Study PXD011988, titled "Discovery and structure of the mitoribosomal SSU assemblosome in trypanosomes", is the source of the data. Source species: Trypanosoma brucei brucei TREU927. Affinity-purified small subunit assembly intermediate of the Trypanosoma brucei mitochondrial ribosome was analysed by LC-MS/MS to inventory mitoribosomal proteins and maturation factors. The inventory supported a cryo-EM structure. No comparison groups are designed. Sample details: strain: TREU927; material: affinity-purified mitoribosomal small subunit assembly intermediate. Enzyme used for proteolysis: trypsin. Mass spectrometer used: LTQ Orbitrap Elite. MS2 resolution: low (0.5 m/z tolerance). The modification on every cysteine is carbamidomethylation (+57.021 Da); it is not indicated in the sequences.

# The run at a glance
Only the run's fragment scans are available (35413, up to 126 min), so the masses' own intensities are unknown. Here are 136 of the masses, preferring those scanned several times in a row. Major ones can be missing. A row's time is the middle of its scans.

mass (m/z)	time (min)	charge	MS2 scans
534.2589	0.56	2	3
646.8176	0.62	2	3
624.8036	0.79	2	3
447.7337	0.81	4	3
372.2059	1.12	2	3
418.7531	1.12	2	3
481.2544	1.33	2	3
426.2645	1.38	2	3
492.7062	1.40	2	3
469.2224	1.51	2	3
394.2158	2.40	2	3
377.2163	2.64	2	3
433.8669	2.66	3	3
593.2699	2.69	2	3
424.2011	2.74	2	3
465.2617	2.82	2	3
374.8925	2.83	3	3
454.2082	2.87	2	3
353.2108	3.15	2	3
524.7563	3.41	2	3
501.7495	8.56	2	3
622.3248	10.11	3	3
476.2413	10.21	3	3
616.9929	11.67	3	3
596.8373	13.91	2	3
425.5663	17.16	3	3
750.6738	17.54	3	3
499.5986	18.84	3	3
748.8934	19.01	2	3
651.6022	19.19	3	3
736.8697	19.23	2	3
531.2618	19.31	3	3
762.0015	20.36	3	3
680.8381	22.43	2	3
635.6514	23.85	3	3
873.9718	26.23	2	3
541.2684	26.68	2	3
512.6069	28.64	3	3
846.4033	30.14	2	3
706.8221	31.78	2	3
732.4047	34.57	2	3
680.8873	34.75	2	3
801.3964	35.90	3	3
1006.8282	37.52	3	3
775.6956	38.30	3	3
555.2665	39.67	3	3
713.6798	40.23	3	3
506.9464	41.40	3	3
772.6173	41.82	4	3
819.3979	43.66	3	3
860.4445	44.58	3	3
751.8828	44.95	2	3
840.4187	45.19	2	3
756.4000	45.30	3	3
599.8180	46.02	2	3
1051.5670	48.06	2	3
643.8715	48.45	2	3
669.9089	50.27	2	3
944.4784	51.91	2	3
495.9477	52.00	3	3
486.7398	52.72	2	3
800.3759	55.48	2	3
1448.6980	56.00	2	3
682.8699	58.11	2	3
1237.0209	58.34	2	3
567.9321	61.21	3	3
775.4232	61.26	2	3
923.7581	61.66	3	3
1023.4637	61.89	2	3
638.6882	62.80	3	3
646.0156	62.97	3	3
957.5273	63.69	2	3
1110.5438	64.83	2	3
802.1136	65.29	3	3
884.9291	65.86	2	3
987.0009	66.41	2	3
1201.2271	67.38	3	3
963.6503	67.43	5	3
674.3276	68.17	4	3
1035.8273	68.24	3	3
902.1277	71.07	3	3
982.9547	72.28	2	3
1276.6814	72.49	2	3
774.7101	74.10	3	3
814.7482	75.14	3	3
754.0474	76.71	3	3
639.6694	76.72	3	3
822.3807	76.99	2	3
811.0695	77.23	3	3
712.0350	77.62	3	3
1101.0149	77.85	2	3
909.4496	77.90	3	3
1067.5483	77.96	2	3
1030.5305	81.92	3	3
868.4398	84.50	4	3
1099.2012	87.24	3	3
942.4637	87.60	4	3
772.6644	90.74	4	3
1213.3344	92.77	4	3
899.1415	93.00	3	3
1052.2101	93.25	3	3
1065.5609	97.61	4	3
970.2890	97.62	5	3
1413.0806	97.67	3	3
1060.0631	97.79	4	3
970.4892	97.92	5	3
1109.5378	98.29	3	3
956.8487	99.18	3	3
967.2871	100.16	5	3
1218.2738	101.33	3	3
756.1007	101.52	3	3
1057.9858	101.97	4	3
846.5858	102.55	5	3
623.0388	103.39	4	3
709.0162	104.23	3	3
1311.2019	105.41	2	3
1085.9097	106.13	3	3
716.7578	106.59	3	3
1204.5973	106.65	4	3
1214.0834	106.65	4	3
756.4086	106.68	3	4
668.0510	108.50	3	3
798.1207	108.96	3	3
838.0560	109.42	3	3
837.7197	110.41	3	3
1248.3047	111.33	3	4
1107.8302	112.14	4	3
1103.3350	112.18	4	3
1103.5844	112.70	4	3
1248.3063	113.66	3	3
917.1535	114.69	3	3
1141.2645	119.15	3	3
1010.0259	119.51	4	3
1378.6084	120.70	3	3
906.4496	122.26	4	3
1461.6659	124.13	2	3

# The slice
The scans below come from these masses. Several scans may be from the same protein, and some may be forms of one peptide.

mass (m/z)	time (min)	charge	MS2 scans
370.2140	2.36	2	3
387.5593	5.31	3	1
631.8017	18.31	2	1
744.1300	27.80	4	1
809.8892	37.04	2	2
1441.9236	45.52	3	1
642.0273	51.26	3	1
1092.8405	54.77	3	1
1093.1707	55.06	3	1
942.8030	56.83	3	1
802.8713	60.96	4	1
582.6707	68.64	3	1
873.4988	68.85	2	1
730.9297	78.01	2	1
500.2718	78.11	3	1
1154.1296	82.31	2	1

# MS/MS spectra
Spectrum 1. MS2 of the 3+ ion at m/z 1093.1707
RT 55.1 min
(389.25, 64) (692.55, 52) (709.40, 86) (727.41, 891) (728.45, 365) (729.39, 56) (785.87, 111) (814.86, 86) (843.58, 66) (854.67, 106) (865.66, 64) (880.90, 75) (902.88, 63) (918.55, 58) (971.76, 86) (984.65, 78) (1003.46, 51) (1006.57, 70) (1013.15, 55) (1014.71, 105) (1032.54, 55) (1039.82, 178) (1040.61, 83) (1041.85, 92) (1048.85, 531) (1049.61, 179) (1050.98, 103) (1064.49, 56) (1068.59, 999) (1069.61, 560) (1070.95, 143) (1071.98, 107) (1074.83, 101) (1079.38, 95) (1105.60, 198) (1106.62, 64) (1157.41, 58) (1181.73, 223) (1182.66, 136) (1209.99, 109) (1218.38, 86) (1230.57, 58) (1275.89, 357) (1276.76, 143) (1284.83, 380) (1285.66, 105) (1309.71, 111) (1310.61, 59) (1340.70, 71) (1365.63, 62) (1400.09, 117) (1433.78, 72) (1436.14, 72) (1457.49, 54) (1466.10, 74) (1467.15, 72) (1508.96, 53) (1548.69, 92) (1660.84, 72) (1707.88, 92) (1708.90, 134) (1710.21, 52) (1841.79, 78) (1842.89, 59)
ID: LFFATEPQQHSFN(deam)CPYQLPEDPPSVGDR [favoured, 65%] or LFFATEPQQHSFNCPYQ(deam)LPEDPPSVGDR [outside chance, 20%] or LFFATEPQQ(deam)HSFNCPYQLPEDPPSVGDR [outside chance, 5%]
Same sequence; the site is what is uncertain.
Matched peaks for the first candidate:
(389.25, 64)(n/a) (692.55, 52)(n/a) (709.40, 86)(b6) (727.41, 891)(y7) (728.45, 365)(y7 M+1) (729.39, 56)(n/a) (785.87, 111)(y14^2) (814.86, 86)(n/a) (843.58, 66)(n/a) (854.67, 106)(n/a) (865.66, 64)(y15^2) (880.90, 75)(n/a) (902.88, 63)(n/a) (918.55, 58)(n/a) (971.76, 86)(n/a) (984.65, 78)(n/a) (1003.46, 51)(n/a) (1006.57, 70)(y26^3) (1013.15, 55)(n/a) (1014.71, 105)(n/a) (1032.54, 55)(n/a) (1039.82, 178)(y18^2 or b17-H2O^2) (1040.61, 83)(n/a) (1041.85, 92)(n/a) (1048.85, 531)(b17^2) (1049.61, 179)(n/a) (1050.98, 103)(n/a) (1064.49, 56)(n/a) (1068.59, 999)(y10) (1069.61, 560)(y10 M+1) (1070.95, 143)(n/a) (1071.98, 107)(n/a) (1074.83, 101)(n/a) (1079.38, 95)(n/a) (1105.60, 198)(b18^2) (1106.62, 64)(n/a) (1157.41, 58)(n/a) (1181.73, 223)(y11) (1182.66, 136)(n/a) (1209.99, 109)(n/a) (1218.38, 86)(b20^2) (1230.57, 58)(n/a) (1275.89, 357)(b21^2) (1276.76, 143)(n/a) (1284.83, 380)(y22^2) (1285.66, 105)(n/a) (1309.71, 111)(y12) (1310.61, 59)(y12 M+1) (1340.70, 71)(y23-H2O^2) (1365.63, 62)(n/a) (1400.09, 117)(y24^2) (1433.78, 72)(b12) (1436.14, 72)(n/a) (1457.49, 54)(n/a) (1466.10, 74)(b25^2) (1467.15, 72)(n/a) (1508.96, 53)(n/a) (1548.69, 92)(b13) (1660.84, 72)(n/a) (1707.88, 92)(n/a) (1708.90, 134)(b14) (1710.21, 52)(n/a) (1841.79, 78)(n/a) (1842.89, 59)(n/a)

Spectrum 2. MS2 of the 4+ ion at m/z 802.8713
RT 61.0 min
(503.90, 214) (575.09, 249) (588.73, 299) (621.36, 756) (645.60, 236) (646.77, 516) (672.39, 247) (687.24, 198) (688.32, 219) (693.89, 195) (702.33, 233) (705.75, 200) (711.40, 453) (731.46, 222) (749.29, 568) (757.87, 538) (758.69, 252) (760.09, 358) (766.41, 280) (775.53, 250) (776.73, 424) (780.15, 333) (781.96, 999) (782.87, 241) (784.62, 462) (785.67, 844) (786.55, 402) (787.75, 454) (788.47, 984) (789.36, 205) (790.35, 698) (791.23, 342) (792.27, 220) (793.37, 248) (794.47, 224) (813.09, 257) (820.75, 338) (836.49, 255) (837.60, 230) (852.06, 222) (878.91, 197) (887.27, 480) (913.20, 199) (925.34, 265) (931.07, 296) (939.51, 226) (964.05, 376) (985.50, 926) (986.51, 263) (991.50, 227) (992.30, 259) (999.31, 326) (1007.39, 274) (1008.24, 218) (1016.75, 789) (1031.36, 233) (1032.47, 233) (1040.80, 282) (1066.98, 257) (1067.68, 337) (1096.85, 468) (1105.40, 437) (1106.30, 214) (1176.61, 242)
ID: ERYGFCYVTPIEAVSHAVEYSDTDVGDK as its M+1 isotope [secure, 99%]
Matched peaks:
(503.90, 214)(n/a) (575.09, 249)(n/a) (588.73, 299)(b9^2) (621.36, 756)(n/a) (645.60, 236)(n/a) (646.77, 516)(n/a) (672.39, 247)(n/a) (687.24, 198)(n/a) (688.32, 219)(n/a) (693.89, 195)(b11^2) (702.33, 233)(n/a) (705.75, 200)(n/a) (711.40, 453)(n/a) (731.46, 222)(n/a) (749.29, 568)(y7) (757.87, 538)(n/a) (758.69, 252)(n/a) (760.09, 358)(n/a) (766.41, 280)(n/a) (775.53, 250)(n/a) (776.73, 424)(n/a) (780.15, 333)(n/a) (781.96, 999)(n/a) (782.87, 241)(n/a) (784.62, 462)(n/a) (785.67, 844)(n/a) (786.55, 402)(n/a) (787.75, 454)(n/a) (788.47, 984)(n/a) (789.36, 205)(n/a) (790.35, 698)(n/a) (791.23, 342)(n/a) (792.27, 220)(n/a) (793.37, 248)(n/a) (794.47, 224)(n/a) (813.09, 257)(n/a) (820.75, 338)(n/a) (836.49, 255)(y8) (837.60, 230)(n/a) (852.06, 222)(n/a) (878.91, 197)(n/a) (887.27, 480)(b15^2) (913.20, 199)(n/a) (925.34, 265)(n/a) (931.07, 296)(n/a) (939.51, 226)(n/a) (964.05, 376)(b25^3) (985.50, 926)(n/a) (986.51, 263)(n/a) (991.50, 227)(n/a) (992.30, 259)(n/a) (999.31, 326)(y9) (1007.39, 274)(n/a) (1008.24, 218)(n/a) (1016.75, 789)(y19^2) (1031.36, 233)(n/a) (1032.47, 233)(n/a) (1040.80, 282)(b18^2) (1066.98, 257)(y20^2) (1067.68, 337)(n/a) (1096.85, 468)(n/a) (1105.40, 437)(b19^2) (1106.30, 214)(n/a) (1176.61, 242)(b9)

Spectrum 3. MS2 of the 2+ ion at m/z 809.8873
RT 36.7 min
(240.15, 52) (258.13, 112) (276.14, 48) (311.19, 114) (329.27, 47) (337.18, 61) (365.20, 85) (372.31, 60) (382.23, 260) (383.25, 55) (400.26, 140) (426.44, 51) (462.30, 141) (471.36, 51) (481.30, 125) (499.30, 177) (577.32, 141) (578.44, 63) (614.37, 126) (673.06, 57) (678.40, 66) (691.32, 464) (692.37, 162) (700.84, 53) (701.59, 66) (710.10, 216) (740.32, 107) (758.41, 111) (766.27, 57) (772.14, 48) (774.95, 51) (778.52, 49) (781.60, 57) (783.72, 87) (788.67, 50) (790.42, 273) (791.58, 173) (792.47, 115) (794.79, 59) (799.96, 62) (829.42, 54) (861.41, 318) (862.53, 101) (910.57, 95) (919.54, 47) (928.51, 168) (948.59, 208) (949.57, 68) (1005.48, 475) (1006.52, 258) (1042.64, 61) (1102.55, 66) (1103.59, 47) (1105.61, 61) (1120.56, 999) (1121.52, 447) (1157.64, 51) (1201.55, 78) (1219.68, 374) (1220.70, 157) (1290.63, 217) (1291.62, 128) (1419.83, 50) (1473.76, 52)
ID: SLGAAVDGSAVNDWEK [secure, 99%]
Matched peaks:
(240.15, 52)(b3-H2O) (258.13, 112)(b3) (276.14, 48)(y2) (311.19, 114)(b4-H2O) (329.27, 47)(b4) (337.18, 61)(n/a) (365.20, 85)(n/a) (372.31, 60)(a5) (382.23, 260)(b5-H2O) (383.25, 55)(n/a) (400.26, 140)(b5) (426.44, 51)(n/a) (462.30, 141)(y3) (471.36, 51)(a6) (481.30, 125)(b6-H2O) (499.30, 177)(b6) (577.32, 141)(y4) (578.44, 63)(y4 M+1) (614.37, 126)(b7) (673.06, 57)(n/a) (678.40, 66)(n/a) (691.32, 464)(y5) (692.37, 162)(y5 M+1) (700.84, 53)(y14-H2O^2) (701.59, 66)(n/a) (710.10, 216)(y14^2) (740.32, 107)(b9-H2O) (758.41, 111)(b9) (766.27, 57)(n/a) (772.14, 48)(n/a) (774.95, 51)(n/a) (778.52, 49)(n/a) (781.60, 57)(n/a) (783.72, 87)(n/a) (788.67, 50)(n/a) (790.42, 273)(y6) (791.58, 173)(y6 M+1) (792.47, 115)(n/a) (794.79, 59)(n/a) (799.96, 62)(n/a) (829.42, 54)(b10) (861.41, 318)(y7) (862.53, 101)(y7 M+1) (910.57, 95)(b11-H2O) (919.54, 47)(n/a) (928.51, 168)(b11) (948.59, 208)(y8) (949.57, 68)(y8 M+1) (1005.48, 475)(y9) (1006.52, 258)(y9 M+1) (1042.64, 61)(b12) (1102.55, 66)(y10-H2O) (1103.59, 47)(n/a) (1105.61, 61)(n/a) (1120.56, 999)(y10) (1121.52, 447)(y10 M+1) (1157.64, 51)(b13) (1201.55, 78)(y11-H2O) (1219.68, 374)(y11) (1220.70, 157)(y11 M+1) (1290.63, 217)(y12) (1291.62, 128)(y12 M+1) (1419.83, 50)(n/a) (1473.76, 52)(n/a)

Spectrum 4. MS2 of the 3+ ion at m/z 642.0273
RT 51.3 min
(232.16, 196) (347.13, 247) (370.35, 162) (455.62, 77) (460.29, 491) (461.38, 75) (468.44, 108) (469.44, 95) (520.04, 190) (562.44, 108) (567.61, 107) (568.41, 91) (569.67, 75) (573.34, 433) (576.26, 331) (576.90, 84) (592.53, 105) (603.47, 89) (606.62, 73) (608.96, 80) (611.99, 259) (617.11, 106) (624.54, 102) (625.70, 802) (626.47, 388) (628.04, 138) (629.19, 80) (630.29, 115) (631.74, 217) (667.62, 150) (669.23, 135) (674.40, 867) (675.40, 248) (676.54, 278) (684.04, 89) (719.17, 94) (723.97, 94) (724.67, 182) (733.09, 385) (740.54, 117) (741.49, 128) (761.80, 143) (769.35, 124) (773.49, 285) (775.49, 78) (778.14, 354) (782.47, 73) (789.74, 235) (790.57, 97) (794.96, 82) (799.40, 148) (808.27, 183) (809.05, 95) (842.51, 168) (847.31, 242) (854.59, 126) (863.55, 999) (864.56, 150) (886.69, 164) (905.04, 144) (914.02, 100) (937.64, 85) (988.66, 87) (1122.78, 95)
ID: LKQPGGCPVTLVTLLDGR [secure, 99%]
Matched peaks:
(232.16, 196)(y2) (347.13, 247)(y3) (370.35, 162)(b3) (455.62, 77)(n/a) (460.29, 491)(y4) (461.38, 75)(y4 M+1) (468.44, 108)(n/a) (469.44, 95)(n/a) (520.04, 190)(b10^2) (562.44, 108)(n/a) (567.61, 107)(n/a) (568.41, 91)(n/a) (569.67, 75)(n/a) (573.34, 433)(y5) (576.26, 331)(b11^2) (576.90, 84)(n/a) (592.53, 105)(y11^2) (603.47, 89)(n/a) (606.62, 73)(n/a) (608.96, 80)(n/a) (611.99, 259)(n/a) (617.11, 106)(n/a) (624.54, 102)(n/a) (625.70, 802)(b12^2) (626.47, 388)(n/a) (628.04, 138)(n/a) (629.19, 80)(n/a) (630.29, 115)(n/a) (631.74, 217)(n/a) (667.62, 150)(n/a) (669.23, 135)(n/a) (674.40, 867)(y6) (675.40, 248)(y6 M+1) (676.54, 278)(b13^2) (684.04, 89)(n/a) (719.17, 94)(n/a) (723.97, 94)(b14-H2O^2) (724.67, 182)(n/a) (733.09, 385)(b14^2) (740.54, 117)(n/a) (741.49, 128)(b7) (761.80, 143)(n/a) (769.35, 124)(n/a) (773.49, 285)(y7) (775.49, 78)(n/a) (778.14, 354)(y15^2) (782.47, 73)(n/a) (789.74, 235)(b15^2) (790.57, 97)(n/a) (794.96, 82)(n/a) (799.40, 148)(n/a) (808.27, 183)(n/a) (809.05, 95)(n/a) (842.51, 168)(n/a) (847.31, 242)(b16^2) (854.59, 126)(n/a) (863.55, 999)(n/a) (864.56, 150)(n/a) (886.69, 164)(y8) (905.04, 144)(n/a) (914.02, 100)(n/a) (937.64, 85)(b9) (988.66, 87)(n/a) (1122.78, 95)(n/a)

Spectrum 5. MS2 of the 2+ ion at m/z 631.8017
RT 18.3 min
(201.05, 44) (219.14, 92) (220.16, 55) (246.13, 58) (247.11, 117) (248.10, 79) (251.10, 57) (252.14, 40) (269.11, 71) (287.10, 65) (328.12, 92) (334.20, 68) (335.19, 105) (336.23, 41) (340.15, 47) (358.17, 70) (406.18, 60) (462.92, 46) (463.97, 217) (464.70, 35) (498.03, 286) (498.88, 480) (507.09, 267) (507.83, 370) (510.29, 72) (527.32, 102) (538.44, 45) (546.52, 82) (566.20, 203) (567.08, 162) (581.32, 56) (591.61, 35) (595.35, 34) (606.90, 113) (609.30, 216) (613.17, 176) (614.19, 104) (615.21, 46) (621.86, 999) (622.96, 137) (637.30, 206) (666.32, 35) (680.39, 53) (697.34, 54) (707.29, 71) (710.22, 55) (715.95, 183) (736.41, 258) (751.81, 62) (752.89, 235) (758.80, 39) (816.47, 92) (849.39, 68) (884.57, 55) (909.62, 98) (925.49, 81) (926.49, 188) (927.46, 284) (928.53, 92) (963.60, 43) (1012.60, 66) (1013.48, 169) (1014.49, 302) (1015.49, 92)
ID: VAENLVACACR [secure, 99%]
Matched peaks:
(201.05, 44)(n/a) (219.14, 92)(n/a) (220.16, 55)(n/a) (246.13, 58)(n/a) (247.11, 117)(n/a) (248.10, 79)(n/a) (251.10, 57)(n/a) (252.14, 40)(n/a) (269.11, 71)(n/a) (287.10, 65)(n/a) (328.12, 92)(n/a) (334.20, 68)(n/a) (335.19, 105)(y2) (336.23, 41)(n/a) (340.15, 47)(n/a) (358.17, 70)(n/a) (406.18, 60)(y3) (462.92, 46)(n/a) (463.97, 217)(n/a) (464.70, 35)(n/a) (498.03, 286)(n/a) (498.88, 480)(n/a) (507.09, 267)(n/a) (507.83, 370)(n/a) (510.29, 72)(b5-NH3) (527.32, 102)(b5) (538.44, 45)(n/a) (546.52, 82)(n/a) (566.20, 203)(y4) (567.08, 162)(n/a) (581.32, 56)(n/a) (591.61, 35)(n/a) (595.35, 34)(n/a) (606.90, 113)(n/a) (609.30, 216)(b6-NH3) (613.17, 176)(n/a) (614.19, 104)(n/a) (615.21, 46)(n/a) (621.86, 999)(n/a) (622.96, 137)(n/a) (637.30, 206)(y5) (666.32, 35)(n/a) (680.39, 53)(b7-NH3) (697.34, 54)(b7) (707.29, 71)(n/a) (710.22, 55)(n/a) (715.95, 183)(n/a) (736.41, 258)(y6) (751.81, 62)(n/a) (752.89, 235)(n/a) (758.80, 39)(n/a) (816.47, 92)(n/a) (849.39, 68)(y7) (884.57, 55)(n/a) (909.62, 98)(n/a) (925.49, 81)(n/a) (926.49, 188)(n/a) (927.46, 284)(n/a) (928.53, 92)(b9) (963.60, 43)(y8) (1012.60, 66)(n/a) (1013.48, 169)(n/a) (1014.49, 302)(n/a) (1015.49, 92)(n/a)

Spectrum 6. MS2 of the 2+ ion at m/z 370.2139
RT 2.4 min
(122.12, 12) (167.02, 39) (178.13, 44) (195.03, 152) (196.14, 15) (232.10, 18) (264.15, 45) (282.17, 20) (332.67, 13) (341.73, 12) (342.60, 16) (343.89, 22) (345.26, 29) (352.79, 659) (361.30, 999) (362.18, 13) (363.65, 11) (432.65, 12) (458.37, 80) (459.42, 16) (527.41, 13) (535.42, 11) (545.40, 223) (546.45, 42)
ID: GHSLLGR [secure, 99%]
Matched peaks:
(122.12, 12)(n/a) (167.02, 39)(a2) (178.13, 44)(b2-NH3) (195.03, 152)(b2) (196.14, 15)(n/a) (232.10, 18)(n/a) (264.15, 45)(b3-H2O) (282.17, 20)(b3) (332.67, 13)(n/a) (341.73, 12)(n/a) (342.60, 16)(n/a) (343.89, 22)(n/a) (345.26, 29)(y3) (352.79, 659)(n/a) (361.30, 999)(prec-H2O^2) (362.18, 13)(n/a) (363.65, 11)(n/a) (432.65, 12)(n/a) (458.37, 80)(y4) (459.42, 16)(y4 M+1) (527.41, 13)(n/a) (535.42, 11)(n/a) (545.40, 223)(y5) (546.45, 42)(y5 M+1)

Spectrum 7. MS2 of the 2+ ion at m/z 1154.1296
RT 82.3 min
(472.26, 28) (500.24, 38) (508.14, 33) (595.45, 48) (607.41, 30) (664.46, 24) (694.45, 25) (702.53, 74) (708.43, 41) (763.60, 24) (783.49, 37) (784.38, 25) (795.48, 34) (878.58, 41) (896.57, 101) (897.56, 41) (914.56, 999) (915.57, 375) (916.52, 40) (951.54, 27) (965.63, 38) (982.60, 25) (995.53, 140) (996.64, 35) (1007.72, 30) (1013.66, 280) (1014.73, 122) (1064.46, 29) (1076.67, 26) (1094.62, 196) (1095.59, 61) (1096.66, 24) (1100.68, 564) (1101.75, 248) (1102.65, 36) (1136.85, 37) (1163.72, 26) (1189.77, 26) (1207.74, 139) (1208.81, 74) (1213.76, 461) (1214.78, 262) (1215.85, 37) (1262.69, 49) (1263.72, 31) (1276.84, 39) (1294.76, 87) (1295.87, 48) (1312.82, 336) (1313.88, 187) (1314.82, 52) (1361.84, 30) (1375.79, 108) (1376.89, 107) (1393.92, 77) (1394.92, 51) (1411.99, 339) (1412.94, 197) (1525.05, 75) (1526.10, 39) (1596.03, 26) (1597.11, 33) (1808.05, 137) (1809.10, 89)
ID: AEGIEPDAIVVLSVPDSLLVDR [probable, 90%]
Matched peaks:
(472.26, 28)(a5) (500.24, 38)(b5) (508.14, 33)(n/a) (595.45, 48)(n/a) (607.41, 30)(y11^2) (664.46, 24)(n/a) (694.45, 25)(b7-H2O) (702.53, 74)(y6) (708.43, 41)(n/a) (763.60, 24)(n/a) (783.49, 37)(b8) (784.38, 25)(n/a) (795.48, 34)(n/a) (878.58, 41)(b9-H2O) (896.57, 101)(b9 or y8-H2O) (897.56, 41)(n/a) (914.56, 999)(y8) (915.57, 375)(y8 M+1) (916.52, 40)(n/a) (951.54, 27)(n/a) (965.63, 38)(n/a) (982.60, 25)(n/a) (995.53, 140)(b10) (996.64, 35)(n/a) (1007.72, 30)(n/a) (1013.66, 280)(y9) (1014.73, 122)(y9 M+1) (1064.46, 29)(n/a) (1076.67, 26)(b11-H2O) (1094.62, 196)(b11) (1095.59, 61)(b11 M+1) (1096.66, 24)(n/a) (1100.68, 564)(y10) (1101.75, 248)(y10 M+1) (1102.65, 36)(n/a) (1136.85, 37)(n/a) (1163.72, 26)(n/a) (1189.77, 26)(b12-H2O) (1207.74, 139)(b12) (1208.81, 74)(b12 M+1) (1213.76, 461)(y11) (1214.78, 262)(y11 M+1) (1215.85, 37)(n/a) (1262.69, 49)(n/a) (1263.72, 31)(n/a) (1276.84, 39)(b13-H2O) (1294.76, 87)(b13) (1295.87, 48)(n/a) (1312.82, 336)(y12) (1313.88, 187)(y12 M+1) (1314.82, 52)(n/a) (1361.84, 30)(n/a) (1375.79, 108)(b14-H2O) (1376.89, 107)(b14-H2O M+1) (1393.92, 77)(n/a) (1394.92, 51)(n/a) (1411.99, 339)(y13) (1412.94, 197)(y13 M+1) (1525.05, 75)(y14) (1526.10, 39)(y14 M+1) (1596.03, 26)(y15) (1597.11, 33)(n/a) (1808.05, 137)(y17) (1809.10, 89)(y17 M+1)

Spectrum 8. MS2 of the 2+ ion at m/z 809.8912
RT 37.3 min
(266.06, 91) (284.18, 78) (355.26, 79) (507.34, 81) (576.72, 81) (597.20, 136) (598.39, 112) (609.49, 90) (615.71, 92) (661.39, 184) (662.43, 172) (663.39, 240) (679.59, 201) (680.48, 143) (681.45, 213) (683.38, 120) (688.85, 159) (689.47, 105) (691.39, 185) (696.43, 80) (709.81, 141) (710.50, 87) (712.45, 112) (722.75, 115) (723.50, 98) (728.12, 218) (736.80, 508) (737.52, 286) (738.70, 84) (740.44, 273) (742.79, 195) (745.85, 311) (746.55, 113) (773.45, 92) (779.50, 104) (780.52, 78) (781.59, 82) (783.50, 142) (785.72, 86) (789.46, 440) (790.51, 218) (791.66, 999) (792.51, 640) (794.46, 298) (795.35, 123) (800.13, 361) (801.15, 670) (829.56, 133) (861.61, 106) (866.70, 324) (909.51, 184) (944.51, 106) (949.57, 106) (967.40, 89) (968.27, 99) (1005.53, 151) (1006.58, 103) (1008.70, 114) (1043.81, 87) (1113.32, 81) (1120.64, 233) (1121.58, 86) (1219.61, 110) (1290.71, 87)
The same precursor as scan 3. Shared peaks include scan 3's b10, y5, y7, y9, y10, y11 and y12.
ID: SLGAAVDGSAVNDWEK [secure, 99%]
Matched peaks:
(266.06, 91)(n/a) (284.18, 78)(n/a) (355.26, 79)(n/a) (507.34, 81)(n/a) (576.72, 81)(n/a) (597.20, 136)(n/a) (598.39, 112)(n/a) (609.49, 90)(n/a) (615.71, 92)(n/a) (661.39, 184)(n/a) (662.43, 172)(n/a) (663.39, 240)(n/a) (679.59, 201)(n/a) (680.48, 143)(n/a) (681.45, 213)(y13^2) (683.38, 120)(n/a) (688.85, 159)(n/a) (689.47, 105)(n/a) (691.39, 185)(y5) (696.43, 80)(n/a) (709.81, 141)(n/a) (710.50, 87)(n/a) (712.45, 112)(n/a) (722.75, 115)(n/a) (723.50, 98)(n/a) (728.12, 218)(n/a) (736.80, 508)(n/a) (737.52, 286)(n/a) (738.70, 84)(n/a) (740.44, 273)(b9-H2O) (742.79, 195)(n/a) (745.85, 311)(n/a) (746.55, 113)(n/a) (773.45, 92)(y6-NH3) (779.50, 104)(n/a) (780.52, 78)(n/a) (781.59, 82)(n/a) (783.50, 142)(n/a) (785.72, 86)(n/a) (789.46, 440)(n/a) (790.51, 218)(n/a) (791.66, 999)(n/a) (792.51, 640)(n/a) (794.46, 298)(n/a) (795.35, 123)(n/a) (800.13, 361)(n/a) (801.15, 670)(prec-H2O^2) (829.56, 133)(b10) (861.61, 106)(y7) (866.70, 324)(n/a) (909.51, 184)(n/a) (944.51, 106)(n/a) (949.57, 106)(n/a) (967.40, 89)(n/a) (968.27, 99)(n/a) (1005.53, 151)(y9) (1006.58, 103)(y9 M+1) (1008.70, 114)(n/a) (1043.81, 87)(n/a) (1113.32, 81)(n/a) (1120.64, 233)(y10) (1121.58, 86)(y10 M+1) (1219.61, 110)(y11) (1290.71, 87)(y12)

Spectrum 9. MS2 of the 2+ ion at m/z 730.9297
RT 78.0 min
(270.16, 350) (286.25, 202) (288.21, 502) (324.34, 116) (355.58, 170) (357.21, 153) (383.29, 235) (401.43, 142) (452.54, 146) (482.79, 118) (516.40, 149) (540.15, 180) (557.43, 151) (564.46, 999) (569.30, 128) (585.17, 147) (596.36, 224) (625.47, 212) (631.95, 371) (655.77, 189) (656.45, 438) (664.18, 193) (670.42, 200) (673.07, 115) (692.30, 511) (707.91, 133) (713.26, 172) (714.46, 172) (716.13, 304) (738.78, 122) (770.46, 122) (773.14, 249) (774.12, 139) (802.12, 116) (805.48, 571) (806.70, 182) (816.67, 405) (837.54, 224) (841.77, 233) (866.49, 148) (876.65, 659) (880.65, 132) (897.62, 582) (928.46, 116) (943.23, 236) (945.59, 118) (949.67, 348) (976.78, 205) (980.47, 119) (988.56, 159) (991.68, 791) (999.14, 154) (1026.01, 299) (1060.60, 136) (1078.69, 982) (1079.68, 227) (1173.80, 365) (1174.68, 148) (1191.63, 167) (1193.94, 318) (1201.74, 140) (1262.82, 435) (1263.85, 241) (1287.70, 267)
ID: VVAISDALQYLLR [secure, 99%]
Matched peaks:
(270.16, 350)(b3) (286.25, 202)(n/a) (288.21, 502)(y2) (324.34, 116)(n/a) (355.58, 170)(n/a) (357.21, 153)(n/a) (383.29, 235)(b4) (401.43, 142)(y3) (452.54, 146)(n/a) (482.79, 118)(n/a) (516.40, 149)(n/a) (540.15, 180)(y9^2) (557.43, 151)(a6) (564.46, 999)(y4) (569.30, 128)(n/a) (585.17, 147)(n/a) (596.36, 224)(n/a) (625.47, 212)(n/a) (631.95, 371)(y11^2) (655.77, 189)(n/a) (656.45, 438)(b7) (664.18, 193)(n/a) (670.42, 200)(n/a) (673.07, 115)(n/a) (692.30, 511)(y5) (707.91, 133)(n/a) (713.26, 172)(n/a) (714.46, 172)(n/a) (716.13, 304)(n/a) (738.78, 122)(n/a) (770.46, 122)(n/a) (773.14, 249)(n/a) (774.12, 139)(n/a) (802.12, 116)(n/a) (805.48, 571)(y6) (806.70, 182)(n/a) (816.67, 405)(n/a) (837.54, 224)(n/a) (841.77, 233)(n/a) (866.49, 148)(n/a) (876.65, 659)(y7) (880.65, 132)(b9-NH3) (897.62, 582)(b9) (928.46, 116)(n/a) (943.23, 236)(n/a) (945.59, 118)(n/a) (949.67, 348)(n/a) (976.78, 205)(n/a) (980.47, 119)(n/a) (988.56, 159)(n/a) (991.68, 791)(y8) (999.14, 154)(n/a) (1026.01, 299)(n/a) (1060.60, 136)(b10) (1078.69, 982)(y9) (1079.68, 227)(y9 M+1) (1173.80, 365)(b11) (1174.68, 148)(b11 M+1) (1191.63, 167)(y10) (1193.94, 318)(n/a) (1201.74, 140)(n/a) (1262.82, 435)(y11) (1263.85, 241)(y11 M+1) (1287.70, 267)(n/a)

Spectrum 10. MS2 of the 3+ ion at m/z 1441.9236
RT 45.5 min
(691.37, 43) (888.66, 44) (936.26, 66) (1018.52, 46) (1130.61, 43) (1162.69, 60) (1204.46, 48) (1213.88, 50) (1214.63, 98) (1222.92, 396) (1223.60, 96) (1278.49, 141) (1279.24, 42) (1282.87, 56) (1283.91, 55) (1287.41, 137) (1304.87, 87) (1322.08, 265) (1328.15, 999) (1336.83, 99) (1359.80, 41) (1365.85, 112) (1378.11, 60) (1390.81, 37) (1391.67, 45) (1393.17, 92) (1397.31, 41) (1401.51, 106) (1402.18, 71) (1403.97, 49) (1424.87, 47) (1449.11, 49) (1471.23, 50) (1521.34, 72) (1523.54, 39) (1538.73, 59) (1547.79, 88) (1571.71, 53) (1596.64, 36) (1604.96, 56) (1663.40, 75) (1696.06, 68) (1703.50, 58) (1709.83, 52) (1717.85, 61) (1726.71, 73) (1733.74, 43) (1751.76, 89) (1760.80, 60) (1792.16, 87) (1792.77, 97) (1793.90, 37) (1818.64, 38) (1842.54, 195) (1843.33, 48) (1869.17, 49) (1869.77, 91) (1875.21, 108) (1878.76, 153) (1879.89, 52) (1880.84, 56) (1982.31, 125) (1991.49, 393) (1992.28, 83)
ID: DNIPEATMQDDEYEVEPSSSSHYQYN(deam)GEGDEDDGLTTGK [favoured, 70%]
Matched peaks:
(691.37, 43)(y7) (888.66, 44)(n/a) (936.26, 66)(n/a) (1018.52, 46)(n/a) (1130.61, 43)(n/a) (1162.69, 60)(n/a) (1204.46, 48)(n/a) (1213.88, 50)(n/a) (1214.63, 98)(n/a) (1222.92, 396)(y23^2) (1223.60, 96)(n/a) (1278.49, 141)(y24-H2O^2) (1279.24, 42)(n/a) (1282.87, 56)(n/a) (1283.91, 55)(n/a) (1287.41, 137)(y24^2) (1304.87, 87)(n/a) (1322.08, 265)(y36-H2O^3) (1328.15, 999)(y36^3) (1336.83, 99)(y25^2) (1359.80, 41)(n/a) (1365.85, 112)(y37^3) (1378.11, 60)(n/a) (1390.81, 37)(n/a) (1391.67, 45)(n/a) (1393.17, 92)(n/a) (1397.31, 41)(n/a) (1401.51, 106)(y26^2) (1402.18, 71)(n/a) (1403.97, 49)(n/a) (1424.87, 47)(n/a) (1449.11, 49)(n/a) (1471.23, 50)(n/a) (1521.34, 72)(n/a) (1523.54, 39)(n/a) (1538.73, 59)(y28-H2O^2) (1547.79, 88)(y28^2) (1571.71, 53)(y15) (1596.64, 36)(n/a) (1604.96, 56)(n/a) (1663.40, 75)(n/a) (1696.06, 68)(n/a) (1703.50, 58)(n/a) (1709.83, 52)(n/a) (1717.85, 61)(n/a) (1726.71, 73)(y31^2) (1733.74, 43)(b15-NH3) (1751.76, 89)(n/a) (1760.80, 60)(n/a) (1792.16, 87)(y32^2) (1792.77, 97)(n/a) (1793.90, 37)(n/a) (1818.64, 38)(n/a) (1842.54, 195)(y33^2) (1843.33, 48)(n/a) (1869.17, 49)(n/a) (1869.77, 91)(n/a) (1875.21, 108)(b33^2) (1878.76, 153)(n/a) (1879.89, 52)(n/a) (1880.84, 56)(n/a) (1982.31, 125)(y36-H2O^2) (1991.49, 393)(y36^2) (1992.28, 83)(n/a)

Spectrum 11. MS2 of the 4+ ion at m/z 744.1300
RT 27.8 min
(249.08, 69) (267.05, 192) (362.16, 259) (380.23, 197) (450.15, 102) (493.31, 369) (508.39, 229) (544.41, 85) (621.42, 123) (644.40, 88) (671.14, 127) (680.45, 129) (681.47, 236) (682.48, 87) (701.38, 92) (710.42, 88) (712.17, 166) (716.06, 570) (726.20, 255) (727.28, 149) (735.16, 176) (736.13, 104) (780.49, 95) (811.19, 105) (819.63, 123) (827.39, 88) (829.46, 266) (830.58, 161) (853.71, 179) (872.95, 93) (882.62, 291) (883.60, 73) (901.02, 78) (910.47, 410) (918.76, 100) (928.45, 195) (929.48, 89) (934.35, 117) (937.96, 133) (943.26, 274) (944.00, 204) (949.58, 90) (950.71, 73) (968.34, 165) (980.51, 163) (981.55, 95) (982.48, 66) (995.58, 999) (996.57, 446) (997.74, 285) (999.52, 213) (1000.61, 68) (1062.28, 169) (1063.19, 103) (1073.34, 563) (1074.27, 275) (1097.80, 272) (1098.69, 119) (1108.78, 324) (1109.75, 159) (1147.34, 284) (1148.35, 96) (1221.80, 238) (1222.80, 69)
ID: GRDDVTGQPLVQRPEDTEEAVHQGLVK [secure, 99%]
Matched peaks:
(249.08, 69)(n/a) (267.05, 192)(n/a) (362.16, 259)(n/a) (380.23, 197)(n/a) (450.15, 102)(n/a) (493.31, 369)(n/a) (508.39, 229)(n/a) (544.41, 85)(y5) (621.42, 123)(n/a) (644.40, 88)(b6) (671.14, 127)(n/a) (680.45, 129)(n/a) (681.47, 236)(y6) (682.48, 87)(y6 M+1) (701.38, 92)(b7) (710.42, 88)(n/a) (712.17, 166)(b13^2) (716.06, 570)(y19^3) (726.20, 255)(n/a) (727.28, 149)(n/a) (735.16, 176)(n/a) (736.13, 104)(n/a) (780.49, 95)(y7) (811.19, 105)(n/a) (819.63, 123)(n/a) (827.39, 88)(n/a) (829.46, 266)(b8) (830.58, 161)(b8 M+1) (853.71, 179)(n/a) (872.95, 93)(n/a) (882.62, 291)(b16^2 or y24^3) (883.60, 73)(n/a) (901.02, 78)(n/a) (910.47, 410)(b25^3) (918.76, 100)(y16^2) (928.45, 195)(n/a) (929.48, 89)(n/a) (934.35, 117)(n/a) (937.96, 133)(n/a) (943.26, 274)(n/a) (944.00, 204)(n/a) (949.58, 90)(n/a) (950.71, 73)(n/a) (968.34, 165)(y17^2) (980.51, 163)(y9) (981.55, 95)(y9 M+1) (982.48, 66)(n/a) (995.58, 999)(n/a) (996.57, 446)(n/a) (997.74, 285)(n/a) (999.52, 213)(n/a) (1000.61, 68)(n/a) (1062.28, 169)(b19^2) (1063.19, 103)(n/a) (1073.34, 563)(y19^2) (1074.27, 275)(n/a) (1097.80, 272)(b20^2) (1098.69, 119)(n/a) (1108.78, 324)(n/a) (1109.75, 159)(n/a) (1147.34, 284)(b21^2) (1148.35, 96)(n/a) (1221.80, 238)(n/a) (1222.80, 69)(n/a)

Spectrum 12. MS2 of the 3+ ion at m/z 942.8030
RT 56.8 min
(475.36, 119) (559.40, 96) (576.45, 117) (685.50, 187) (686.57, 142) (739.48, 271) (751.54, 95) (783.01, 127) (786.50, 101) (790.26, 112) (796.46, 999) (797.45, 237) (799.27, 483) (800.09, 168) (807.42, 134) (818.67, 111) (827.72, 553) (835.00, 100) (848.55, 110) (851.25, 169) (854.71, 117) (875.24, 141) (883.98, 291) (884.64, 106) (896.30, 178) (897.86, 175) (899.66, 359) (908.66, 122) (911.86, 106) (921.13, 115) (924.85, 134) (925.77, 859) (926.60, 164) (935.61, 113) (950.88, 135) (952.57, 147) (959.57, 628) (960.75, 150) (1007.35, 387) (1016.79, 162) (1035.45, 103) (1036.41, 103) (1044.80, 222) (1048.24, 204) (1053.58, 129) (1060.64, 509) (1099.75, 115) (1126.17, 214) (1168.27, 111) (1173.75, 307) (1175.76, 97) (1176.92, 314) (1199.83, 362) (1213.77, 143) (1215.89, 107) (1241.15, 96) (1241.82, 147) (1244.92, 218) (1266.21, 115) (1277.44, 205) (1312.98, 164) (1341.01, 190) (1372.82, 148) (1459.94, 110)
ID: ALQEDDNRGTIGALQALTYGYTEAQK [secure, 99%]
Matched peaks:
(475.36, 119)(y4) (559.40, 96)(y5-NH3) (576.45, 117)(y5) (685.50, 187)(n/a) (686.57, 142)(n/a) (739.48, 271)(y6) (751.54, 95)(n/a) (783.01, 127)(b15-H2O^2) (786.50, 101)(b7) (790.26, 112)(n/a) (796.46, 999)(y7) (797.45, 237)(y7 M+1) (799.27, 483)(n/a) (800.09, 168)(n/a) (807.42, 134)(y15^2) (818.67, 111)(b16-H2O^2) (827.72, 553)(b16^2) (835.00, 100)(n/a) (848.55, 110)(n/a) (851.25, 169)(n/a) (854.71, 117)(n/a) (875.24, 141)(b17-H2O^2) (883.98, 291)(b17^2) (884.64, 106)(n/a) (896.30, 178)(n/a) (897.86, 175)(n/a) (899.66, 359)(n/a) (908.66, 122)(n/a) (911.86, 106)(n/a) (921.13, 115)(n/a) (924.85, 134)(n/a) (925.77, 859)(b18-H2O^2) (926.60, 164)(n/a) (935.61, 113)(n/a) (950.88, 135)(n/a) (952.57, 147)(n/a) (959.57, 628)(y8) (960.75, 150)(y8 M+1) (1007.35, 387)(b19-H2O^2) (1016.79, 162)(n/a) (1035.45, 103)(n/a) (1036.41, 103)(n/a) (1044.80, 222)(b20^2) (1048.24, 204)(n/a) (1053.58, 129)(n/a) (1060.64, 509)(y9) (1099.75, 115)(n/a) (1126.17, 214)(b21^2) (1168.27, 111)(n/a) (1173.75, 307)(y10) (1175.76, 97)(n/a) (1176.92, 314)(b22^2) (1199.83, 362)(n/a) (1213.77, 143)(b11) (1215.89, 107)(n/a) (1241.15, 96)(b23^2) (1241.82, 147)(n/a) (1244.92, 218)(n/a) (1266.21, 115)(n/a) (1277.44, 205)(n/a) (1312.98, 164)(n/a) (1341.01, 190)(b25^2) (1372.82, 148)(y12) (1459.94, 110)(n/a)

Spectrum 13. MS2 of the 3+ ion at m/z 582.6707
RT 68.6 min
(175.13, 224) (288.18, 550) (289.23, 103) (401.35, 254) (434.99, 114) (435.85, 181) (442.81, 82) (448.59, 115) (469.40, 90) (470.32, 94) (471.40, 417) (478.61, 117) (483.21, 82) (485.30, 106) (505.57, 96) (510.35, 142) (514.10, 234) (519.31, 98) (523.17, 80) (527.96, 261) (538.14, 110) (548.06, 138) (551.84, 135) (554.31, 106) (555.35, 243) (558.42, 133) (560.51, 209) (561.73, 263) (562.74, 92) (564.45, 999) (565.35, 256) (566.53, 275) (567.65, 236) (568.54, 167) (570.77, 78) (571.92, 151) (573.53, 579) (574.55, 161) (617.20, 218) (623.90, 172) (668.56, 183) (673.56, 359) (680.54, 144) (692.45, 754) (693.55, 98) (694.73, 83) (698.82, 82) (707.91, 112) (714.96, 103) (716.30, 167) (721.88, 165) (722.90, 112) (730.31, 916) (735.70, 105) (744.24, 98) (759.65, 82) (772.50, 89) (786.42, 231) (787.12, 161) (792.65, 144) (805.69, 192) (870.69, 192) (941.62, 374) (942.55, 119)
Relative to scan 9, the neutral mass is about 285.15 Da heavier. The peaks in common include that scan's y2, y3, y4, y5 and y6. Moved by the same mass: that scan's b3 to 555.35 (b5 here), b4 to 668.56 (b6 here), b7 to 941.62 (b9 here).
ID: ERVVAISDALQYLLR [secure, 99%]
Matched peaks:
(175.13, 224)(y1) (288.18, 550)(y2) (289.23, 103)(n/a) (401.35, 254)(y3) (434.99, 114)(n/a) (435.85, 181)(b8^2) (442.81, 82)(n/a) (448.59, 115)(n/a) (469.40, 90)(n/a) (470.32, 94)(n/a) (471.40, 417)(b9^2) (478.61, 117)(n/a) (483.21, 82)(n/a) (485.30, 106)(n/a) (505.57, 96)(n/a) (510.35, 142)(n/a) (514.10, 234)(n/a) (519.31, 98)(n/a) (523.17, 80)(n/a) (527.96, 261)(b10^2) (538.14, 110)(n/a) (548.06, 138)(n/a) (551.84, 135)(n/a) (554.31, 106)(n/a) (555.35, 243)(b5) (558.42, 133)(n/a) (560.51, 209)(n/a) (561.73, 263)(n/a) (562.74, 92)(n/a) (564.45, 999)(y4) (565.35, 256)(y4 M+1) (566.53, 275)(n/a) (567.65, 236)(n/a) (568.54, 167)(n/a) (570.77, 78)(n/a) (571.92, 151)(n/a) (573.53, 579)(n/a) (574.55, 161)(n/a) (617.20, 218)(n/a) (623.90, 172)(n/a) (668.56, 183)(b6) (673.56, 359)(b12^2) (680.54, 144)(n/a) (692.45, 754)(y5) (693.55, 98)(y5 M+1) (694.73, 83)(n/a) (698.82, 82)(n/a) (707.91, 112)(n/a) (714.96, 103)(n/a) (716.30, 167)(n/a) (721.88, 165)(n/a) (722.90, 112)(n/a) (730.31, 916)(b13^2) (735.70, 105)(n/a) (744.24, 98)(n/a) (759.65, 82)(n/a) (772.50, 89)(n/a) (786.42, 231)(n/a) (787.12, 161)(n/a) (792.65, 144)(n/a) (805.69, 192)(y6) (870.69, 192)(b8) (941.62, 374)(b9) (942.55, 119)(b9 M+1)

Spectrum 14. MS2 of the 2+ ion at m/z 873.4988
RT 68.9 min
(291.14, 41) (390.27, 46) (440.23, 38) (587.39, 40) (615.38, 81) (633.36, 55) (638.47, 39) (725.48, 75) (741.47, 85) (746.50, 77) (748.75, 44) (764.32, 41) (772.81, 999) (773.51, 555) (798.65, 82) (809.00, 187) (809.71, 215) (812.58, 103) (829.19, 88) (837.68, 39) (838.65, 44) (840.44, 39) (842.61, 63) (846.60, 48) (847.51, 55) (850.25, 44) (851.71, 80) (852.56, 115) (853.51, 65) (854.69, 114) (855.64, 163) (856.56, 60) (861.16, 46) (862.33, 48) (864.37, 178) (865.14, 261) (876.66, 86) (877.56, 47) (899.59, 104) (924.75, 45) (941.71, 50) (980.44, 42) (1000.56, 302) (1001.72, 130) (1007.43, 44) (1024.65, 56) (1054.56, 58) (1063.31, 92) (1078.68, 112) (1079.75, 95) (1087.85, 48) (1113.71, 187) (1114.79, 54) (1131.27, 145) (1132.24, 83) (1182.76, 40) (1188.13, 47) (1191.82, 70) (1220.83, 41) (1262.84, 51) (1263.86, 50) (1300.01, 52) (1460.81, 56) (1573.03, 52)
Against scan 9, the neutral mass is about 285.14 Da heavier. Recurring here: scan 9's y7, y9, y10 and y11. Moved by the same mass: scan 9's b9 to 1182.76 (b11 here).
ID: ERVVAISDALQYLLR [secure, 99%]
Matched peaks:
(291.14, 41)(n/a) (390.27, 46)(n/a) (440.23, 38)(n/a) (587.39, 40)(n/a) (615.38, 81)(n/a) (633.36, 55)(n/a) (638.47, 39)(n/a) (725.48, 75)(n/a) (741.47, 85)(n/a) (746.50, 77)(n/a) (748.75, 44)(n/a) (764.32, 41)(n/a) (772.81, 999)(n/a) (773.51, 555)(n/a) (798.65, 82)(n/a) (809.00, 187)(y14^2) (809.71, 215)(n/a) (812.58, 103)(n/a) (829.19, 88)(n/a) (837.68, 39)(n/a) (838.65, 44)(n/a) (840.44, 39)(n/a) (842.61, 63)(n/a) (846.60, 48)(n/a) (847.51, 55)(n/a) (850.25, 44)(n/a) (851.71, 80)(n/a) (852.56, 115)(b8-H2O) (853.51, 65)(n/a) (854.69, 114)(n/a) (855.64, 163)(n/a) (856.56, 60)(n/a) (861.16, 46)(n/a) (862.33, 48)(n/a) (864.37, 178)(prec-H2O^2) (865.14, 261)(n/a) (876.66, 86)(y7) (877.56, 47)(y7 M+1) (899.59, 104)(n/a) (924.75, 45)(n/a) (941.71, 50)(n/a) (980.44, 42)(n/a) (1000.56, 302)(n/a) (1001.72, 130)(n/a) (1007.43, 44)(n/a) (1024.65, 56)(n/a) (1054.56, 58)(b10) (1063.31, 92)(n/a) (1078.68, 112)(y9) (1079.75, 95)(y9 M+1) (1087.85, 48)(n/a) (1113.71, 187)(n/a) (1114.79, 54)(n/a) (1131.27, 145)(n/a) (1132.24, 83)(n/a) (1182.76, 40)(b11) (1188.13, 47)(n/a) (1191.82, 70)(y10) (1220.83, 41)(n/a) (1262.84, 51)(y11) (1263.86, 50)(y11 M+1) (1300.01, 52)(n/a) (1460.81, 56)(y13) (1573.03, 52)(n/a)

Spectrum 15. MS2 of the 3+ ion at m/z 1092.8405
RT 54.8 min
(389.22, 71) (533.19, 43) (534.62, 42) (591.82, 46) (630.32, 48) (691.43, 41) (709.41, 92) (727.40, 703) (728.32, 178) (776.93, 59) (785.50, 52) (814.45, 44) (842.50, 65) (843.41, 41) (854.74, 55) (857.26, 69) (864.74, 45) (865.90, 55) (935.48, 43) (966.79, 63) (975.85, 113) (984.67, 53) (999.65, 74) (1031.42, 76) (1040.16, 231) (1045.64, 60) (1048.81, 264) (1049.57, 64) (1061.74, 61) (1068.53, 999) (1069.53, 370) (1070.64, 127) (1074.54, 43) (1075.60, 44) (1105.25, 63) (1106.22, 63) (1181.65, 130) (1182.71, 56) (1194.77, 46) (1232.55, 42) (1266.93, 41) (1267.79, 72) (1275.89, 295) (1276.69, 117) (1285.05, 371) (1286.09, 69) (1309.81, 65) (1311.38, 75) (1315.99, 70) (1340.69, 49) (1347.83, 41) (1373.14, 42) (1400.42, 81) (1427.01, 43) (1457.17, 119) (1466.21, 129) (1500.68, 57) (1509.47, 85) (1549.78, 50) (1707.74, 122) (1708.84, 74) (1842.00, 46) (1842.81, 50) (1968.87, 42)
ID: LFFATEPQQHSFNCPYQLPEDPPSVGDR [probable, 90%]
Matched peaks:
(389.22, 71)(n/a) (533.19, 43)(y5) (534.62, 42)(n/a) (591.82, 46)(n/a) (630.32, 48)(y6) (691.43, 41)(b6-H2O) (709.41, 92)(b6) (727.40, 703)(y7) (728.32, 178)(y7 M+1) (776.93, 59)(n/a) (785.50, 52)(y14^2) (814.45, 44)(n/a) (842.50, 65)(y8) (843.41, 41)(y8 M+1) (854.74, 55)(n/a) (857.26, 69)(n/a) (864.74, 45)(n/a) (865.90, 55)(n/a) (935.48, 43)(n/a) (966.79, 63)(n/a) (975.85, 113)(b16-H2O^2 or b16-NH3^2) (984.67, 53)(b16^2) (999.65, 74)(n/a) (1031.42, 76)(n/a) (1040.16, 231)(n/a) (1045.64, 60)(n/a) (1048.81, 264)(b17^2) (1049.57, 64)(n/a) (1061.74, 61)(n/a) (1068.53, 999)(y10) (1069.53, 370)(y10 M+1) (1070.64, 127)(n/a) (1074.54, 43)(n/a) (1075.60, 44)(n/a) (1105.25, 63)(b18^2) (1106.22, 63)(n/a) (1181.65, 130)(y11) (1182.71, 56)(y11 M+1) (1194.77, 46)(n/a) (1232.55, 42)(n/a) (1266.93, 41)(n/a) (1267.79, 72)(n/a) (1275.89, 295)(b21^2 or y22-H2O^2) (1276.69, 117)(n/a) (1285.05, 371)(y22^2) (1286.09, 69)(n/a) (1309.81, 65)(n/a) (1311.38, 75)(n/a) (1315.99, 70)(n/a) (1340.69, 49)(n/a) (1347.83, 41)(n/a) (1373.14, 42)(n/a) (1400.42, 81)(n/a) (1427.01, 43)(n/a) (1457.17, 119)(b25-NH3^2 or b25-H2O^2) (1466.21, 129)(n/a) (1500.68, 57)(n/a) (1509.47, 85)(n/a) (1549.78, 50)(n/a) (1707.74, 122)(b14) (1708.84, 74)(b14 M+1) (1842.00, 46)(n/a) (1842.81, 50)(n/a) (1968.87, 42)(n/a)

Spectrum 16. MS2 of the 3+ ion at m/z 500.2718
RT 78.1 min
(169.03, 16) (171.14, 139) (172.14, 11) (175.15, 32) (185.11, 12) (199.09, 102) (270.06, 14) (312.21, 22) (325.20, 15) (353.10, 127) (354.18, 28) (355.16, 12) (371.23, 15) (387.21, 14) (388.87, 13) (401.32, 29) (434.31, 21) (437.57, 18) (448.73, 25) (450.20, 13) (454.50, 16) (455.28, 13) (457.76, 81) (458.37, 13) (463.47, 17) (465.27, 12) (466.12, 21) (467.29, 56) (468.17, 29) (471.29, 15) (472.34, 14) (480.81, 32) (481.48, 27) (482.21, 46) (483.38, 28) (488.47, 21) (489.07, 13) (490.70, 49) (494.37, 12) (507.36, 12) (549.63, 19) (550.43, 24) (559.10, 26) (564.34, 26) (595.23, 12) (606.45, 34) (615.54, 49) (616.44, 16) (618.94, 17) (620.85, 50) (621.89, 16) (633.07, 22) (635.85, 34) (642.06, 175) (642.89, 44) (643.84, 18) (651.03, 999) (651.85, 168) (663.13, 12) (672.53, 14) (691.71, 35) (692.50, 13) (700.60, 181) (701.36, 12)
Against scan 9, this peptide measures about 37.95 Da heavier. The peaks in common include that scan's y3 and y4. Shifted by that mass, divided by the ion's charge: scan 9's y11^2 to 651.03.
ID: VVAISDALQYLLR plus a potassium ion in place of a proton (+37.956 Da), site not determined [probable, 90%]
Matched peaks:
(169.03, 16)(n/a) (171.14, 139)(a2) (172.14, 11)(n/a) (175.15, 32)(y1) (185.11, 12)(n/a) (199.09, 102)(b2) (270.06, 14)(n/a) (312.21, 22)(b6^2) (325.20, 15)(n/a) (353.10, 127)(n/a) (354.18, 28)(n/a) (355.16, 12)(n/a) (371.23, 15)(n/a) (387.21, 14)(n/a) (388.87, 13)(n/a) (401.32, 29)(y3) (434.31, 21)(n/a) (437.57, 18)(n/a) (448.73, 25)(n/a) (450.20, 13)(n/a) (454.50, 16)(n/a) (455.28, 13)(n/a) (457.76, 81)(n/a) (458.37, 13)(n/a) (463.47, 17)(n/a) (465.27, 12)(n/a) (466.12, 21)(n/a) (467.29, 56)(n/a) (468.17, 29)(n/a) (471.29, 15)(n/a) (472.34, 14)(n/a) (480.81, 32)(n/a) (481.48, 27)(n/a) (482.21, 46)(n/a) (483.38, 28)(n/a) (488.47, 21)(n/a) (489.07, 13)(n/a) (490.70, 49)(n/a) (494.37, 12)(n/a) (507.36, 12)(n/a) (549.63, 19)(n/a) (550.43, 24)(n/a) (559.10, 26)(n/a) (564.34, 26)(y4) (595.23, 12)(n/a) (606.45, 34)(n/a) (615.54, 49)(y10^2) (616.44, 16)(n/a) (618.94, 17)(n/a) (620.85, 50)(n/a) (621.89, 16)(n/a) (633.07, 22)(n/a) (635.85, 34)(n/a) (642.06, 175)(y11-H2O^2) (642.89, 44)(n/a) (643.84, 18)(n/a) (651.03, 999)(y11^2) (651.85, 168)(n/a) (663.13, 12)(n/a) (672.53, 14)(n/a) (691.71, 35)(n/a) (692.50, 13)(n/a) (700.60, 181)(y12^2) (701.36, 12)(n/a)

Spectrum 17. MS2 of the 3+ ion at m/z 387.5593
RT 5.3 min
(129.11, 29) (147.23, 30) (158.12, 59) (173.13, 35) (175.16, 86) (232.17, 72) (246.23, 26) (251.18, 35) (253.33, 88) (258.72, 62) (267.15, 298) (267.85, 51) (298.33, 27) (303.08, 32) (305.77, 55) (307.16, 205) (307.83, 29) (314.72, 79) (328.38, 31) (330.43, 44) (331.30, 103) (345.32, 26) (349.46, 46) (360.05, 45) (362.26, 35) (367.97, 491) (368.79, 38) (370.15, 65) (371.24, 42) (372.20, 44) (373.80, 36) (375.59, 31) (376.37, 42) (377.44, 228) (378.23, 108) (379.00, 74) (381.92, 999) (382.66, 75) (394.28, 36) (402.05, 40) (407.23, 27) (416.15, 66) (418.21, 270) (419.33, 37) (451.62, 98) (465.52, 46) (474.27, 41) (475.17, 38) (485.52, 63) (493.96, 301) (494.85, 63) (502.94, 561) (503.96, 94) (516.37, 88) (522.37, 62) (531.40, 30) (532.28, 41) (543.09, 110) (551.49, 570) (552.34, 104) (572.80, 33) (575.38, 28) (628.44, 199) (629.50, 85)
ID: RGYRPLSVGR [secure, 99%]
Matched peaks:
(129.11, 29)(a1) (147.23, 30)(n/a) (158.12, 59)(n/a) (173.13, 35)(n/a) (175.16, 86)(y1) (232.17, 72)(y2) (246.23, 26)(n/a) (251.18, 35)(n/a) (253.33, 88)(n/a) (258.72, 62)(n/a) (267.15, 298)(b4^2) (267.85, 51)(n/a) (298.33, 27)(n/a) (303.08, 32)(n/a) (305.77, 55)(n/a) (307.16, 205)(b5-NH3^2 or b5-H2O^2) (307.83, 29)(n/a) (314.72, 79)(y6^2) (328.38, 31)(n/a) (330.43, 44)(n/a) (331.30, 103)(y3) (345.32, 26)(n/a) (349.46, 46)(n/a) (360.05, 45)(n/a) (362.26, 35)(n/a) (367.97, 491)(n/a) (368.79, 38)(n/a) (370.15, 65)(n/a) (371.24, 42)(n/a) (372.20, 44)(n/a) (373.80, 36)(n/a) (375.59, 31)(n/a) (376.37, 42)(n/a) (377.44, 228)(n/a) (378.23, 108)(n/a) (379.00, 74)(n/a) (381.92, 999)(prec-H2O^3) (382.66, 75)(n/a) (394.28, 36)(n/a) (402.05, 40)(n/a) (407.23, 27)(n/a) (416.15, 66)(n/a) (418.21, 270)(y4) (419.33, 37)(y4 M+1) (451.62, 98)(n/a) (465.52, 46)(n/a) (474.27, 41)(y8^2) (475.17, 38)(n/a) (485.52, 63)(n/a) (493.96, 301)(b9^2) (494.85, 63)(n/a) (502.94, 561)(y9^2) (503.96, 94)(n/a) (516.37, 88)(b4-NH3) (522.37, 62)(n/a) (531.40, 30)(y5) (532.28, 41)(n/a) (543.09, 110)(n/a) (551.49, 570)(n/a) (552.34, 104)(n/a) (572.80, 33)(n/a) (575.38, 28)(n/a) (628.44, 199)(y6) (629.50, 85)(y6 M+1)

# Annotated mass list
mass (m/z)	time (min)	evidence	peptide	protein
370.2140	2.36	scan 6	GHSLLGR	SAM-dependent MTase RsmB/NOP-type domain-containing protein (Q381D3)
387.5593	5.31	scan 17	RGYRPLSVGR	SAM-dependent MTase RsmB/NOP-type domain-containing protein (Q381D3)
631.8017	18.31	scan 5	VAENLVACACR	Tb04.26G5.600
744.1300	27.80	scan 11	GRDDVTGQPLVQRPEDTEEAVHQGLVK	Adenylate kinase, putative (Q38BZ1)
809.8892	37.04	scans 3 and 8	SLGAAVDGSAVNDWEK	SAM-dependent MTase RsmB/NOP-type domain-containing protein (Q381D3)
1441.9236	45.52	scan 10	DNIPEATMQDDEYEVEPSSSSHYQYN(deam)GEGDEDDGLTTGK (uncertain)	SAM-dependent MTase RsmB/NOP-type domain-containing protein (Q381D3), if the peptide is right
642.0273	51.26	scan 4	LKQPGGCPVTLVTLLDGR	Tb04.26G5.600
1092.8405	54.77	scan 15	LFFATEPQQHSFNCPYQLPEDPPSVGDR	Tb04.26G5.600
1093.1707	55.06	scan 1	LFFATEPQQHSFN(deam)CPYQLPEDPPSVGDR (site uncertain)	Tb04.26G5.600
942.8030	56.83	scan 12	ALQEDDNRGTIGALQALTYGYTEAQK	Tb04.26G5.600
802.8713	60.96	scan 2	ERYGFCYVTPIEAVSHAVEYSDTDVGDK as its M+1 isotope	Adenylate kinase, putative (Q38BZ1)
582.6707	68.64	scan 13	ERVVAISDALQYLLR	SAM-dependent MTase RsmB/NOP-type domain-containing protein (Q381D3)
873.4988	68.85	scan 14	ERVVAISDALQYLLR	SAM-dependent MTase RsmB/NOP-type domain-containing protein (Q381D3)
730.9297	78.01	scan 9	VVAISDALQYLLR	SAM-dependent MTase RsmB/NOP-type domain-containing protein (Q381D3)
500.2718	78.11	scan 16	VVAISDALQYLLR plus a potassium ion in place of a proton (+37.956 Da), site not determined	SAM-dependent MTase RsmB/NOP-type domain-containing protein (Q381D3)
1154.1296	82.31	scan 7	AEGIEPDAIVVLSVPDSLLVDR	Adenylate kinase, putative (Q38BZ1)

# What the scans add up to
- Scans 1, 4, 5, 12 and 15: 4 peptides of Protein phosphatase (Tb04.26G5.600, Q585I2). These scans cover residues 77-120, 140-167 and 209-219 of its 279 residues.
- Scans 2, 7 and 11: 3 peptides of Adenylate kinase, putative (Tb10.70.5130, Q38BZ1). These scans cover residues 22-49, 99-120 and 145-171 of its 229 residues.
- Scans 3, 6, 8, 9, 13, 14, 16 and 17: 5 peptides of SAM-dependent MTase RsmB/NOP-type domain-containing protein (Tb11.01.8230, Q381D3). These scans cover residues 938-952, 1006-1012, 1031-1046 and 1053-1062 of its 1068 residues. Scan 10 may belong here too.